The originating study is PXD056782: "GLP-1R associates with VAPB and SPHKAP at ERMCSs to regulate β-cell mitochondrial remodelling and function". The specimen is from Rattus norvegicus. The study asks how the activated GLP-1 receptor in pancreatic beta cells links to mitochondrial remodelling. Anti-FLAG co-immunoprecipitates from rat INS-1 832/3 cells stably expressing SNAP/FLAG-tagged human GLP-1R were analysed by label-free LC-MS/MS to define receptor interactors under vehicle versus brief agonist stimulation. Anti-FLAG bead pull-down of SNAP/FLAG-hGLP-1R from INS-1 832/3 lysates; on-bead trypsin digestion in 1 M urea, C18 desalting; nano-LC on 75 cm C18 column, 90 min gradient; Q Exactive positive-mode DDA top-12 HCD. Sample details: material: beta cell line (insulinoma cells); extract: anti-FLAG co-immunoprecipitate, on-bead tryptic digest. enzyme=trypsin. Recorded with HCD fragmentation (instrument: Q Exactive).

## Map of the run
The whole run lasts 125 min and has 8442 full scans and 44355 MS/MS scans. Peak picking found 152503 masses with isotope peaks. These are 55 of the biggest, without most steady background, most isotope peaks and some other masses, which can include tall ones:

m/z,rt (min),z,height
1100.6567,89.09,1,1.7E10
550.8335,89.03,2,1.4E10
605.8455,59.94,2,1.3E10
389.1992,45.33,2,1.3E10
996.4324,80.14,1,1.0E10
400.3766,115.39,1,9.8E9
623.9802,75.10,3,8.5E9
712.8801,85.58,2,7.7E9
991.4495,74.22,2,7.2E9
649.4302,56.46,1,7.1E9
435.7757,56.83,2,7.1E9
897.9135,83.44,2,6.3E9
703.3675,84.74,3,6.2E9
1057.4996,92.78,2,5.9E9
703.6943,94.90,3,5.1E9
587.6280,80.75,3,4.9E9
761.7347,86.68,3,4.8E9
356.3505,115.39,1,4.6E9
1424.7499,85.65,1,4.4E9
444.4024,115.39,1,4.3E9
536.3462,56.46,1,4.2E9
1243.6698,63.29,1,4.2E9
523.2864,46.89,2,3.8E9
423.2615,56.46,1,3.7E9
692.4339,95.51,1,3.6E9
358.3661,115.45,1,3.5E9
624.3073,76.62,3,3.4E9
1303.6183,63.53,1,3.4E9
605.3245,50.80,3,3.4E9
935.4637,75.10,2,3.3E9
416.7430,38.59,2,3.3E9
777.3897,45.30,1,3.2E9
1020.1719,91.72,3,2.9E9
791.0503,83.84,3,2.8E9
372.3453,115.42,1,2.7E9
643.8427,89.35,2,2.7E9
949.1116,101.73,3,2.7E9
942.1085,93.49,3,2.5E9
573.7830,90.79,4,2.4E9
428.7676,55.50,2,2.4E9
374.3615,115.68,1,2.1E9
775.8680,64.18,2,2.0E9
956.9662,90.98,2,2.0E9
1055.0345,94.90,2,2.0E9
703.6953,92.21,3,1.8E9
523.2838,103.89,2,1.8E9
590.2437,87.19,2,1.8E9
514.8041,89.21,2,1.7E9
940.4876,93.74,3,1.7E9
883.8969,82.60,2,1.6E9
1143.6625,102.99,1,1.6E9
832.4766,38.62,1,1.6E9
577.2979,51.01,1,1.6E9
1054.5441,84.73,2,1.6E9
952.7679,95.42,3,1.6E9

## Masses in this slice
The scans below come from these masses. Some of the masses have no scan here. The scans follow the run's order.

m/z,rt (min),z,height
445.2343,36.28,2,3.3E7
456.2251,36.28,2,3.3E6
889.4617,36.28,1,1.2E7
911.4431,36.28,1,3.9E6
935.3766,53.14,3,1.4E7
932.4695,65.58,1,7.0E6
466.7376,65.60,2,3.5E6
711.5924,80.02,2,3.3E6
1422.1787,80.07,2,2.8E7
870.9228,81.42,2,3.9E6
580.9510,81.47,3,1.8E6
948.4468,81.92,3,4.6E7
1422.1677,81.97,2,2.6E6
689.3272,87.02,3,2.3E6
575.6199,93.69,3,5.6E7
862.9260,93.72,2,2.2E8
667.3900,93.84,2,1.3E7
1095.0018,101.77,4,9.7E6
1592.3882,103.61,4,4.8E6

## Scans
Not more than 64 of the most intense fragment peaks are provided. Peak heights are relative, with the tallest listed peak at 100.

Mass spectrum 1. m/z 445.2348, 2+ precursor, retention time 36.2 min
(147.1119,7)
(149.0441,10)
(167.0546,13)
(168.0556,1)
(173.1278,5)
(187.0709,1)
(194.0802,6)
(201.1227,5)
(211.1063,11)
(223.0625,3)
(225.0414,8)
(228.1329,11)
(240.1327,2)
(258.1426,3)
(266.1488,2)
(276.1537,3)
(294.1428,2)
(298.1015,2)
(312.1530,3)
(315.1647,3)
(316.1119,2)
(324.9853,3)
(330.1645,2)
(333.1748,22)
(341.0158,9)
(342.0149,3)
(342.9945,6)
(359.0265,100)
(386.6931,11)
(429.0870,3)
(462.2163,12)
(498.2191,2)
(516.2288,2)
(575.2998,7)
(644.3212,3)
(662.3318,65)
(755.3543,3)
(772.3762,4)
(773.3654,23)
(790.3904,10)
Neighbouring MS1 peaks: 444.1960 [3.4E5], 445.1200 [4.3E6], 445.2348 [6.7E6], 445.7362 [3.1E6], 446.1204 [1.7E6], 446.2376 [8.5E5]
Match: VQSLEGEK - 99%
Ions assigned: 147.1119 -> y1; 173.1278 -> int SL-CO; 187.0709 -> int EG; 201.1227 -> int SL; 211.1063 -> b2-NH3; 228.1329 -> b2; 258.1426 -> y2-H2O; 276.1537 -> y2; 298.1015 -> int EGE-H2O; 312.1530 -> int SLE-H2O; 315.1647 -> b3; 316.1119 -> int EGE; 330.1645 -> int SLE; 333.1748 -> y3; 386.6931 -> y7-H2O^2+; 462.2163 -> y4; 575.2998 -> y5; 644.3212 -> y6-H2O; 662.3318 -> y6; 772.3762 -> y7-H2O; 773.3654 -> y7-NH3; 790.3904 -> y7

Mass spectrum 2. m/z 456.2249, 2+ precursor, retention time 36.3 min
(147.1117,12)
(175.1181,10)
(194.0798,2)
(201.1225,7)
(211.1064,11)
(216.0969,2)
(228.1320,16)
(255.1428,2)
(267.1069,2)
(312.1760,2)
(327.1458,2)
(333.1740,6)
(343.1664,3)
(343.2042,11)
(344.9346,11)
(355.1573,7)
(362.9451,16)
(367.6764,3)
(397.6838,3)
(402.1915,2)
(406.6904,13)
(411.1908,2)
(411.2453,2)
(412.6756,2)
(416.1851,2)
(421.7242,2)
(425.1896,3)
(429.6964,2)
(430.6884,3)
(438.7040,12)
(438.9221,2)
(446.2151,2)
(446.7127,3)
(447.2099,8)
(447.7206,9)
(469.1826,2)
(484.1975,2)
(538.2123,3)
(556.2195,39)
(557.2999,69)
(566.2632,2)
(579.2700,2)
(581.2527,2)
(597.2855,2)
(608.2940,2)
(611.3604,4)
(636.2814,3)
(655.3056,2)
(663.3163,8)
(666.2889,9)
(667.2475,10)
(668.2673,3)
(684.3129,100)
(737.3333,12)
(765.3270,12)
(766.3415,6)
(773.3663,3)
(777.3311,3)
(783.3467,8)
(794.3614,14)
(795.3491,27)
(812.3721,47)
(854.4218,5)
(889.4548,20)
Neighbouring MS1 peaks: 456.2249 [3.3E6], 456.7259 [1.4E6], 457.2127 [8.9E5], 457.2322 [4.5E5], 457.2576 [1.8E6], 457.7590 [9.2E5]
Relative to scan 1, the neutral mass is about 21.98 Da heavier. Shared peaks include that scan's b2 and y1. Shifted by that mass: scan 1's y3 to 355.1573, y4 to 484.1975, y5 to 597.2855, y6 to 684.3129, y7 to 812.3721.
Match: VQSLEGEK, carrying a sodium ion in place of a proton (+21.982 Da) at an undetermined site - 90%
Ions assigned: 147.1117 -> y1; 201.1225 -> int SL; 211.1064 -> b2-NH3; 216.0969 -> int QS; 228.1320 -> b2; 355.1573 -> y3; 397.6838 -> y7-H2O^2+; 406.6904 -> y7^2+; 484.1975 -> y4; 579.2700 -> y5-H2O; 597.2855 -> y5; 684.3129 -> y6; 765.3270 -> b7; 794.3614 -> y7-H2O; 795.3491 -> y7-NH3; 812.3721 -> y7

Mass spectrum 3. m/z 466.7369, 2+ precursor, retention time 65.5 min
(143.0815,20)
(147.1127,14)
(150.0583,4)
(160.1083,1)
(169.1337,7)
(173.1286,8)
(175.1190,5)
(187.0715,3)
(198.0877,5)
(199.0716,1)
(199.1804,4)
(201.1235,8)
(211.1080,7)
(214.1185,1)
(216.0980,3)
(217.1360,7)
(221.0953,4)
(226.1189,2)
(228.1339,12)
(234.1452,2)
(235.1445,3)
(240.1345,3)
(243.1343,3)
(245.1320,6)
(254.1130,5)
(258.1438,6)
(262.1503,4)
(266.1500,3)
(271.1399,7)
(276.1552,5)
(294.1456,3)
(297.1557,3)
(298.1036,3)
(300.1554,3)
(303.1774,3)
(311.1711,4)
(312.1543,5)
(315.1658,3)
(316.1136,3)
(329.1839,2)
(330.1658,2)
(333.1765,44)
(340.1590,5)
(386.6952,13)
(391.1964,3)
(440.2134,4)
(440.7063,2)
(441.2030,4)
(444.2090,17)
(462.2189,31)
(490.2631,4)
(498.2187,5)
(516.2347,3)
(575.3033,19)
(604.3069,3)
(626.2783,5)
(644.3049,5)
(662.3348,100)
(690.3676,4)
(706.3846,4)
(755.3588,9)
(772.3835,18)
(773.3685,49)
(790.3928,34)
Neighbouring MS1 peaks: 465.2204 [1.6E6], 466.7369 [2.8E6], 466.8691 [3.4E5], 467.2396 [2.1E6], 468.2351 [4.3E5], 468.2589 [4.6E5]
Relative to scan 1, the neutral mass is about 43.00 Da heavier. Recurring here: that scan's y1, y2, y3, y4, y5, y6 and y7. Moved by the same mass: scan 1's b2 to 271.1399.
Match: [+43.0058]-VQSLEGEK - 90%
Ions assigned: 143.0815 -> b1; 147.1127 -> y1; 173.1286 -> int SL-CO; 187.0715 -> int EG; 198.0877 -> int QS-H2O; 201.1235 -> int SL; 216.0980 -> int QS; 243.1343 -> int LE; 254.1130 -> b2-NH3; 258.1438 -> y2-H2O; 271.1399 -> b2; 276.1552 -> y2; 298.1036 -> int EGE-H2O; 300.1554 -> int LEG; 311.1711 -> int QSL-H2O; 312.1543 -> int SLE-H2O; 315.1658 -> y3-H2O; 316.1136 -> int EGE; 329.1839 -> int QSL; 330.1658 -> int SLE; 333.1765 -> y3; 340.1590 -> b3-H2O; 386.6952 -> y7-H2O^2+; 444.2090 -> y4-H2O; 462.2189 -> y4; 575.3033 -> y5; 662.3348 -> y6; 772.3835 -> y7-H2O; 773.3685 -> y7-NH3; 790.3928 -> y7

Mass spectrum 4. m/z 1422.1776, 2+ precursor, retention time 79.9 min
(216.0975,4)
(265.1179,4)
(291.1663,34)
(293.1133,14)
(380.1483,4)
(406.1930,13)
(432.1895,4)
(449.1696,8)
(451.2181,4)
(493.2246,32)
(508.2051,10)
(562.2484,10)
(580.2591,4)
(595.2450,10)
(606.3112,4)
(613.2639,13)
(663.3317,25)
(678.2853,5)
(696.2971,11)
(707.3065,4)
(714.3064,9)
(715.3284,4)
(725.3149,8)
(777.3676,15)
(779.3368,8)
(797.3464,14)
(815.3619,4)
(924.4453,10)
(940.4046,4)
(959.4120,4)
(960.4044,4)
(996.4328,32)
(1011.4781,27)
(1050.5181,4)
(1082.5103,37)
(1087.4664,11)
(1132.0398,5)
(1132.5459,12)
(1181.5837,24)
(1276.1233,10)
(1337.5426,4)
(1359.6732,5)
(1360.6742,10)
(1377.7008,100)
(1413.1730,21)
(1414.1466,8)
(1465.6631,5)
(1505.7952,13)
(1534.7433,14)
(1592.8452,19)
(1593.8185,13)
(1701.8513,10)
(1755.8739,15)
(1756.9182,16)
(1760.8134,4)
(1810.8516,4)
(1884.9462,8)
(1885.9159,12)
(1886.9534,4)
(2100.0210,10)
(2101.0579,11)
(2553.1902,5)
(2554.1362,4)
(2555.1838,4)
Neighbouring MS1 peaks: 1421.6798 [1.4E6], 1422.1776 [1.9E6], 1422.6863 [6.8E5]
Match: YESSLYSQEYSKPVVASFNGLSDGSK selected as M+1 - 99%
Ions assigned: 216.0975 -> int SQ; 265.1179 -> a2; 291.1663 -> y3; 293.1133 -> b2; 380.1483 -> b3; 406.1930 -> y4; 449.1696 -> b4-H2O; 451.2181 -> int SSLY; 493.2246 -> y5; 508.2051 -> int YSQE; 562.2484 -> b5-H2O; 580.2591 -> b5; 606.3112 -> y6; 663.3317 -> y7; 725.3149 -> b6-H2O; 777.3676 -> y8; 924.4453 -> y9; 940.4046 -> b8-H2O; 1011.4781 -> y10; 1050.5181 -> y20^2+; 1082.5103 -> y11; 1087.4664 -> b9; 1132.0398 -> y21^2+; 1132.5459 -> y21^2+ 13C; 1181.5837 -> y12; 1337.5426 -> b11; 1359.6732 -> y14-H2O; 1360.6742 -> y14-NH3; 1377.7008 -> y14; 1413.1730 -> precursor-NH3^2+; 1465.6631 -> b12; 1505.7952 -> y15; 1592.8452 -> y16; 1755.8739 -> y17; 1760.8134 -> b15; 1884.9462 -> y18; 2100.0210 -> y20

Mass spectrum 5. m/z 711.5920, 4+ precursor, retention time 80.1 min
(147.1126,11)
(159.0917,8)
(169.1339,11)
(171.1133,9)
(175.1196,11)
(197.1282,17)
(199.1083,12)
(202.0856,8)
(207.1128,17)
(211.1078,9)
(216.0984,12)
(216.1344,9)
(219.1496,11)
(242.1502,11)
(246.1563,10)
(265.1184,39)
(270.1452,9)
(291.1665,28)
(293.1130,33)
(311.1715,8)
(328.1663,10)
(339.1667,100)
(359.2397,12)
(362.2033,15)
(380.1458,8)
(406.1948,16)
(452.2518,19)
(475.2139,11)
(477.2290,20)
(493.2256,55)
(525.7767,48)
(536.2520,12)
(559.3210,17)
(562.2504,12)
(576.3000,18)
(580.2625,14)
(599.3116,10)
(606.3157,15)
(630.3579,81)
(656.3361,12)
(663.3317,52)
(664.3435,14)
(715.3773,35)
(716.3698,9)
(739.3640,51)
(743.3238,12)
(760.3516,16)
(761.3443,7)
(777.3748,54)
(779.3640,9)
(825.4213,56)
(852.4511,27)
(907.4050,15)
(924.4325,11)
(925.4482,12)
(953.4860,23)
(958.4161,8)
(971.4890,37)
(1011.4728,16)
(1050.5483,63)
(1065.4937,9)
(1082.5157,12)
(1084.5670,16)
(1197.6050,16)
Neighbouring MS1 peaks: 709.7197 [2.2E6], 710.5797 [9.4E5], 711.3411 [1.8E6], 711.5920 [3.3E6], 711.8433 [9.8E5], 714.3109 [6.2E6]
Match: YESSLYSQEYSKPVVASFNGLSDGSK selected as M+1 - 99%
Ions assigned: 147.1126 -> y1; 216.1344 -> y2-H2O; 265.1184 -> a2; 291.1665 -> y3; 293.1130 -> b2; 380.1458 -> b3; 406.1948 -> y4; 475.2139 -> y5-H2O; 493.2256 -> y5; 562.2504 -> b5-H2O; 580.2625 -> b5; 606.3157 -> y6; 663.3317 -> y7; 743.3238 -> b6; 760.3516 -> y8-NH3; 777.3748 -> y8; 924.4325 -> y9; 958.4161 -> b8; 1011.4728 -> y10; 1065.4937 -> y11-NH3; 1082.5157 -> y11

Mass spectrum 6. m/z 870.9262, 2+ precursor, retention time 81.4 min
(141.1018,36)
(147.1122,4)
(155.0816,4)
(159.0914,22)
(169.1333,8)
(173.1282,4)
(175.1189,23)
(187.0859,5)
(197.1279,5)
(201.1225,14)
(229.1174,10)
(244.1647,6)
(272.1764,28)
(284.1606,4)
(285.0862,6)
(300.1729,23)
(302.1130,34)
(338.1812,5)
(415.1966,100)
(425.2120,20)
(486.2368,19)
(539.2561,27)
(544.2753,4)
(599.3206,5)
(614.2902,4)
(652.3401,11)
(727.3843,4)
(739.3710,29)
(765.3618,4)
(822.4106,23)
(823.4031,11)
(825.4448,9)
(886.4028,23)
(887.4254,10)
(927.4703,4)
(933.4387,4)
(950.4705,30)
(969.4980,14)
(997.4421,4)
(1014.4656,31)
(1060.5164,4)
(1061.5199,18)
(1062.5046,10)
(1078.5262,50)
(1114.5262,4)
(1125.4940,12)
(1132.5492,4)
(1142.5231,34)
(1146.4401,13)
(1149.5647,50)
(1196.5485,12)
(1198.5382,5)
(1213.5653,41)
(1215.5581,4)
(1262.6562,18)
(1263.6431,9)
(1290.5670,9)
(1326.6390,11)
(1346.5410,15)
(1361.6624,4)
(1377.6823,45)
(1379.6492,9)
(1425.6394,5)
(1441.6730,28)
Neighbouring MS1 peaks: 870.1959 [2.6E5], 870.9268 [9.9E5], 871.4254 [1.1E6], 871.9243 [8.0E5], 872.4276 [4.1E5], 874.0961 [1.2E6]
Match: IWDLAQQM[+15.9949]SLNSYR - 99%
Ions assigned: 159.0914 -> Imm-W; 173.1282 -> int SL-CO; 175.1189 -> y1; 201.1225 -> int SL; 229.1174 -> int DL; 272.1764 -> a2; 300.1729 -> b2; 302.1130 -> int WD; 338.1812 -> y2; 415.1966 -> b3; 425.2120 -> y3; 486.2368 -> int WDLA; 539.2561 -> y4; 599.3206 -> b5; 652.3401 -> y5; 739.3710 -> y6; 822.4106 -> y7-CH4SO; 886.4028 -> y7; 950.4705 -> y8-CH4SO; 997.4421 -> y8-NH3; 1014.4656 -> y8; 1078.5262 -> y9-CH4SO; 1125.4940 -> y9-NH3; 1142.5231 -> y9; 1149.5647 -> y10-CH4SO; 1213.5653 -> y10; 1326.6390 -> y11; 1377.6823 -> y12-CH4SO; 1441.6730 -> y12

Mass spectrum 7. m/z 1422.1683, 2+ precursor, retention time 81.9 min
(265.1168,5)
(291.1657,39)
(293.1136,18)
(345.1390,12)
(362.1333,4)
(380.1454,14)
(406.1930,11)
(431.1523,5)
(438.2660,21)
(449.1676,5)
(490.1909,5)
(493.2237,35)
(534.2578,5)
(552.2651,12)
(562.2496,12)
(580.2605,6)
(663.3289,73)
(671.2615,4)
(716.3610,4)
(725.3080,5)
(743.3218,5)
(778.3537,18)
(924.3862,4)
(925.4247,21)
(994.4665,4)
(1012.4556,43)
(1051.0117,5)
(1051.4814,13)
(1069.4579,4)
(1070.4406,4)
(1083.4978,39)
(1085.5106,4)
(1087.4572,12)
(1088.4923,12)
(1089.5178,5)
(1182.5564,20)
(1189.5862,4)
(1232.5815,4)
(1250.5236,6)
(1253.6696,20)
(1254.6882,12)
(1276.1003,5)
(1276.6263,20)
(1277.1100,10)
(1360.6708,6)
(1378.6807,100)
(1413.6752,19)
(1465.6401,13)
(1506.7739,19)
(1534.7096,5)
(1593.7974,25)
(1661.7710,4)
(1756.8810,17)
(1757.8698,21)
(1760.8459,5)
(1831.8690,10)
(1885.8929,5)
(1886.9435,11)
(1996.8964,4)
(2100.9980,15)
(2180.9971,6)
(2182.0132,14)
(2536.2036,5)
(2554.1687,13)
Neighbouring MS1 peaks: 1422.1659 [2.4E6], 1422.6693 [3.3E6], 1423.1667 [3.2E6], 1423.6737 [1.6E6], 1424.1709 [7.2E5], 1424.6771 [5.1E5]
Match: YESSLYSQEYSKPVVASFN[+0.9840]GLSDGSK - 99%
Ions assigned: 265.1168 -> a2; 291.1657 -> y3; 293.1136 -> b2; 345.1390 -> int SQE; 362.1333 -> b3-H2O; 380.1454 -> b3; 406.1930 -> y4; 449.1676 -> b4-H2O; 493.2237 -> y5; 552.2651 -> a5; 562.2496 -> b5-H2O; 580.2605 -> b5; 663.3289 -> y7; 725.3080 -> b6-H2O; 743.3218 -> b6; 778.3537 -> y8; 925.4247 -> y9; 1012.4556 -> y10; 1051.0117 -> y20^2+; 1069.4579 -> b9-H2O; 1070.4406 -> b9-NH3; 1083.4978 -> y11; 1087.4572 -> b9; 1182.5564 -> y12; 1232.5815 -> y23^2+; 1250.5236 -> b10; 1276.1003 -> y24^2+; 1360.6708 -> y14-H2O; 1378.6807 -> y14; 1465.6401 -> b12; 1506.7739 -> y15; 1593.7974 -> y16; 1661.7710 -> b14; 1756.8810 -> y17; 1757.8698 -> y17 13C; 1760.8459 -> b15; 1831.8690 -> b16; 1885.8929 -> y18; 2100.9980 -> y20; 2180.9971 -> b19; 2182.0132 -> b19 13C

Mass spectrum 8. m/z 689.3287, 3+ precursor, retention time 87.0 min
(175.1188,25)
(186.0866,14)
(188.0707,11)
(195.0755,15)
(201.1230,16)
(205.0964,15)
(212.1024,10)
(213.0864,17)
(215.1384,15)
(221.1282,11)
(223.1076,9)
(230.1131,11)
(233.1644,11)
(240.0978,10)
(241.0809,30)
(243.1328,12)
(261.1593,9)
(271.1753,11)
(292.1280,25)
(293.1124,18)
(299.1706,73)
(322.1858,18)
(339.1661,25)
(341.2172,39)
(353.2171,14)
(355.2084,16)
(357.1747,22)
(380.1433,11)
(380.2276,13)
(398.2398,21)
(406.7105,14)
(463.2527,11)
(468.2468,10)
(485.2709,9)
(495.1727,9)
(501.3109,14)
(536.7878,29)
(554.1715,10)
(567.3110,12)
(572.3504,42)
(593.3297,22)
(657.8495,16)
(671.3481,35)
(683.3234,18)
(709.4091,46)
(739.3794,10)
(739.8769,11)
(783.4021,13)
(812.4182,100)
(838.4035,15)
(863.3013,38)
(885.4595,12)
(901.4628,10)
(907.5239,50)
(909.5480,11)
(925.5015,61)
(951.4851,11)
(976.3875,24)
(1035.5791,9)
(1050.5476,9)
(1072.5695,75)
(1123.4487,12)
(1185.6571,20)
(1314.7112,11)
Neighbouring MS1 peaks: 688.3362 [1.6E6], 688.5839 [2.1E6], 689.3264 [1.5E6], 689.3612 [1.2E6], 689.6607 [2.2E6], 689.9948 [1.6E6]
Match: QEEDSYEIFICHANVIR - 99%
Ions assigned: 175.1188 -> y1; 186.0866 -> int AN; 215.1384 -> int EI-CO; 230.1131 -> a2; 233.1644 -> int IF-CO; 240.0978 -> b2-H2O; 241.0809 -> b2-NH3; 243.1328 -> int EI; 261.1593 -> int IF; 271.1753 -> y2-NH3; 293.1124 -> int YE; 355.2084 -> y6^2+; 380.1433 -> int SYE; 398.2398 -> int ANVI; 406.7105 -> y7^2+; 463.2527 -> y8^2+; 495.1727 -> int EDSY; 501.3109 -> y4; 536.7878 -> y9^2+; 572.3504 -> y5; 593.3297 -> y10^2+; 657.8495 -> y11^2+; 683.3234 -> precursor-H2O^3+; 709.4091 -> y6; 739.3794 -> y12^2+; 739.8769 -> y12^2+ 13C; 812.4182 -> y7; 863.3013 -> b7-H2O; 925.5015 -> y8; 976.3875 -> b8-H2O; 1072.5695 -> y9; 1123.4487 -> b9-H2O; 1185.6571 -> y10

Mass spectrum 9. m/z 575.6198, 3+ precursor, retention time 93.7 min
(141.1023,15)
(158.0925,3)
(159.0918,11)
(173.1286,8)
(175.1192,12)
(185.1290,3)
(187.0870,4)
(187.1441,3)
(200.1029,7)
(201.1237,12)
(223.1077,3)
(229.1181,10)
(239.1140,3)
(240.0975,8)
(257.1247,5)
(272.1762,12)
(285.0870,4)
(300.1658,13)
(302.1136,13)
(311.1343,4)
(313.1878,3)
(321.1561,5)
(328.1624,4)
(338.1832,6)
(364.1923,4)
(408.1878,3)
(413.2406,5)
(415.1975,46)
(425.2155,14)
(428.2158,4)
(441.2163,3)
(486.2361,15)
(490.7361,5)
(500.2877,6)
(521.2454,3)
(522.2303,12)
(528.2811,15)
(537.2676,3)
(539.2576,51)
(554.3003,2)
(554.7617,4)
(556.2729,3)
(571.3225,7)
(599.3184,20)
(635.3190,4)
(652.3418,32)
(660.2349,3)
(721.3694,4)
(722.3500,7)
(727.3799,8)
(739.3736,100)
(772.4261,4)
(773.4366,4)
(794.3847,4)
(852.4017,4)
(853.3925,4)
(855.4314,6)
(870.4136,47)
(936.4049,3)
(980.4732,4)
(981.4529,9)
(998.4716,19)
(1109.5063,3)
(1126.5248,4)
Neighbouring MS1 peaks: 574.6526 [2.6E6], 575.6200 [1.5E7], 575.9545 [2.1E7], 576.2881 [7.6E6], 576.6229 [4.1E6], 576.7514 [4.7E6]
Against scan 6, the neutral mass is about 16.00 Da lighter. Recurring here: scan 6's b3, b5, y1, y2, y3, y4, y5 and y6. Shifted by that mass: scan 6's y7 to 870.4136, y8 to 998.4716, y9 to 1126.5248.
Match: IWDLAQQMSLNSYR - 99%
Ions assigned: 158.0925 -> y1-NH3; 159.0918 -> Imm-W; 173.1286 -> int SL-CO; 175.1192 -> y1; 185.1290 -> int LA; 200.1029 -> int AQ; 201.1237 -> int SL; 229.1181 -> int DL; 257.1247 -> int QQ; 272.1762 -> a2; 302.1136 -> int WD; 313.1878 -> int LAQ; 321.1561 -> y2-NH3; 328.1624 -> int AQQ; 338.1832 -> y2; 408.1878 -> y3-NH3; 415.1975 -> b3; 425.2155 -> y3; 428.2158 -> int DLAQ; 486.2361 -> int WDLA; 490.7361 -> y8-H2O^2+; 500.2877 -> a4; 521.2454 -> y4-H2O; 522.2303 -> y4-NH3; 528.2811 -> b4; 539.2576 -> y4; 554.7617 -> y9-H2O^2+; 571.3225 -> a5; 599.3184 -> b5; 635.3190 -> y5-NH3; 652.3418 -> y5; 721.3694 -> y6-H2O; 722.3500 -> y6-NH3; 727.3799 -> b6; 739.3736 -> y6; 852.4017 -> y7-H2O; 853.3925 -> y7-NH3; 855.4314 -> b7; 870.4136 -> y7; 981.4529 -> y8-NH3; 998.4716 -> y8; 1109.5063 -> y9-NH3; 1126.5248 -> y9

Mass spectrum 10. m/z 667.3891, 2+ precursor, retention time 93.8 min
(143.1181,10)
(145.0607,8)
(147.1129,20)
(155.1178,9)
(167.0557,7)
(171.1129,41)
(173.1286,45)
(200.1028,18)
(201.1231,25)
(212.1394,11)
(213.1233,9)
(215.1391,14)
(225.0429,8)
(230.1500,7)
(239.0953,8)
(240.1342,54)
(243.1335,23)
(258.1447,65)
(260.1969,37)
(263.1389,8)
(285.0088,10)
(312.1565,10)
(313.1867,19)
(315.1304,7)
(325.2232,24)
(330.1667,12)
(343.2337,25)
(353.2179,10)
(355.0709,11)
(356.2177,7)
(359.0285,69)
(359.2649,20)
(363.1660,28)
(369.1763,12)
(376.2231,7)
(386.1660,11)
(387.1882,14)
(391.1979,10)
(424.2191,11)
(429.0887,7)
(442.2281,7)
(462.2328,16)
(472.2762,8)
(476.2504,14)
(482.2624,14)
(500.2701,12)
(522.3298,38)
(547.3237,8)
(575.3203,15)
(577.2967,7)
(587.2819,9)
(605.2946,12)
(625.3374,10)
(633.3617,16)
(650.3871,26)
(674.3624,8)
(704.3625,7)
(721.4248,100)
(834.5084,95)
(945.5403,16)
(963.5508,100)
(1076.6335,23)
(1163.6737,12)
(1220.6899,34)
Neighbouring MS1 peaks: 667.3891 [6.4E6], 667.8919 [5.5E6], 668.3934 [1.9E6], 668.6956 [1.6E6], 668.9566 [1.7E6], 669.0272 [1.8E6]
Match: LGSLELAQYVLK - 99%
Ions assigned: 143.1181 -> a2; 145.0607 -> int GS; 147.1129 -> y1; 171.1129 -> b2; 173.1286 -> int SL-CO; 200.1028 -> int AQ; 201.1231 -> int SL; 215.1391 -> int LE-CO; 230.1500 -> a3; 240.1342 -> b3-H2O; 243.1335 -> int LE; 258.1447 -> b3; 260.1969 -> y2; 263.1389 -> int YV; 312.1565 -> int SLE-H2O; 313.1867 -> int LAQ; 330.1667 -> int SLE; 353.2179 -> b4-H2O; 356.2177 -> int LEL; 359.2649 -> y3; 363.1660 -> int AQY; 376.2231 -> int YVL; 387.1882 -> int GSLE; 391.1979 -> int QYV; 442.2281 -> int ELAQ; 462.2328 -> int AQYV; 472.2762 -> a5; 476.2504 -> int LAQY; 482.2624 -> b5-H2O; 500.2701 -> b5; 522.3298 -> y4; 633.3617 -> y5-NH3; 650.3871 -> y5; 721.4248 -> y6; 834.5084 -> y7; 945.5403 -> y8-H2O; 963.5508 -> y8; 1076.6335 -> y9; 1163.6737 -> y10; 1220.6899 -> y11

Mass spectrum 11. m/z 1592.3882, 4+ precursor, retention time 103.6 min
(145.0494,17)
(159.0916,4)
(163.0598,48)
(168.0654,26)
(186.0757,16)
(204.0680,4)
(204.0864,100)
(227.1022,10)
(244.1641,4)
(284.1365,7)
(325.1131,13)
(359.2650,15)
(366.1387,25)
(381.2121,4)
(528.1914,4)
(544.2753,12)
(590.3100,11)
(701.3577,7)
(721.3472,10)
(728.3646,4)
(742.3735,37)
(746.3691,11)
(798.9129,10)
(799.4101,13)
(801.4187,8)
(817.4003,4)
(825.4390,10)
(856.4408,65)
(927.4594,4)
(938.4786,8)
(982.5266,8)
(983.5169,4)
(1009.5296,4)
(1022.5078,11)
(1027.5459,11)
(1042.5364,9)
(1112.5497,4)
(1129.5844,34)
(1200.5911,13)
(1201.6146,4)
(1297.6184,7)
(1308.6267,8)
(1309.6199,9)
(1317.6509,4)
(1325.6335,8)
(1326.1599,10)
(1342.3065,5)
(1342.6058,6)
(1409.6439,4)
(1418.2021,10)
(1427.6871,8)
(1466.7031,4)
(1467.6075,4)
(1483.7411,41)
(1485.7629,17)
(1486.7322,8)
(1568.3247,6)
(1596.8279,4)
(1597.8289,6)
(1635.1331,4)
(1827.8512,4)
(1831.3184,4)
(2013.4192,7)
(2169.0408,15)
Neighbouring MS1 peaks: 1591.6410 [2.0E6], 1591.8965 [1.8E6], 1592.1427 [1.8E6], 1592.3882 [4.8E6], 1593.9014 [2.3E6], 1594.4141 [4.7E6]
Match: unidentified

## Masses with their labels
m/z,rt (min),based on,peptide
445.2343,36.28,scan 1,VQSLEGEK
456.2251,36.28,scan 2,"VQSLEGEK and a sodium ion in place of a proton (+21.982 Da), position not fixed by the fragments"
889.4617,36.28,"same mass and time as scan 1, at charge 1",VQSLEGEK
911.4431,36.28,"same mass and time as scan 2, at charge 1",VQSLEGEK with a sodium ion in place of a proton (+21.982 Da) (unlocalised)
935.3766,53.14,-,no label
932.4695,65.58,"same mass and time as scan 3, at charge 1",[+43.0058]-VQSLEGEK
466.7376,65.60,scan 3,[+43.0058]-VQSLEGEK
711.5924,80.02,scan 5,YESSLYSQEYSKPVVASFNGLSDGSK selected as M+1
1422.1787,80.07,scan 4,YESSLYSQEYSKPVVASFNGLSDGSK selected as M+1
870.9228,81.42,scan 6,IWDLAQQM[+15.9949]SLNSYR
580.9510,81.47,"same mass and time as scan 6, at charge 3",IWDLAQQM[+15.9949]SLNSYR
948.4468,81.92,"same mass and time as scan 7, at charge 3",YESSLYSQEYSKPVVASFN[+0.9840]GLSDGSK
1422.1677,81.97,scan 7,YESSLYSQEYSKPVVASFN[+0.9840]GLSDGSK
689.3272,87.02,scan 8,QEEDSYEIFICHANVIR
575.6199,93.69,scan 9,IWDLAQQMSLNSYR
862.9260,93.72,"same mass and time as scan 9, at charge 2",IWDLAQQMSLNSYR
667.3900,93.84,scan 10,LGSLELAQYVLK
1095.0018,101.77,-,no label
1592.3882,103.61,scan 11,no label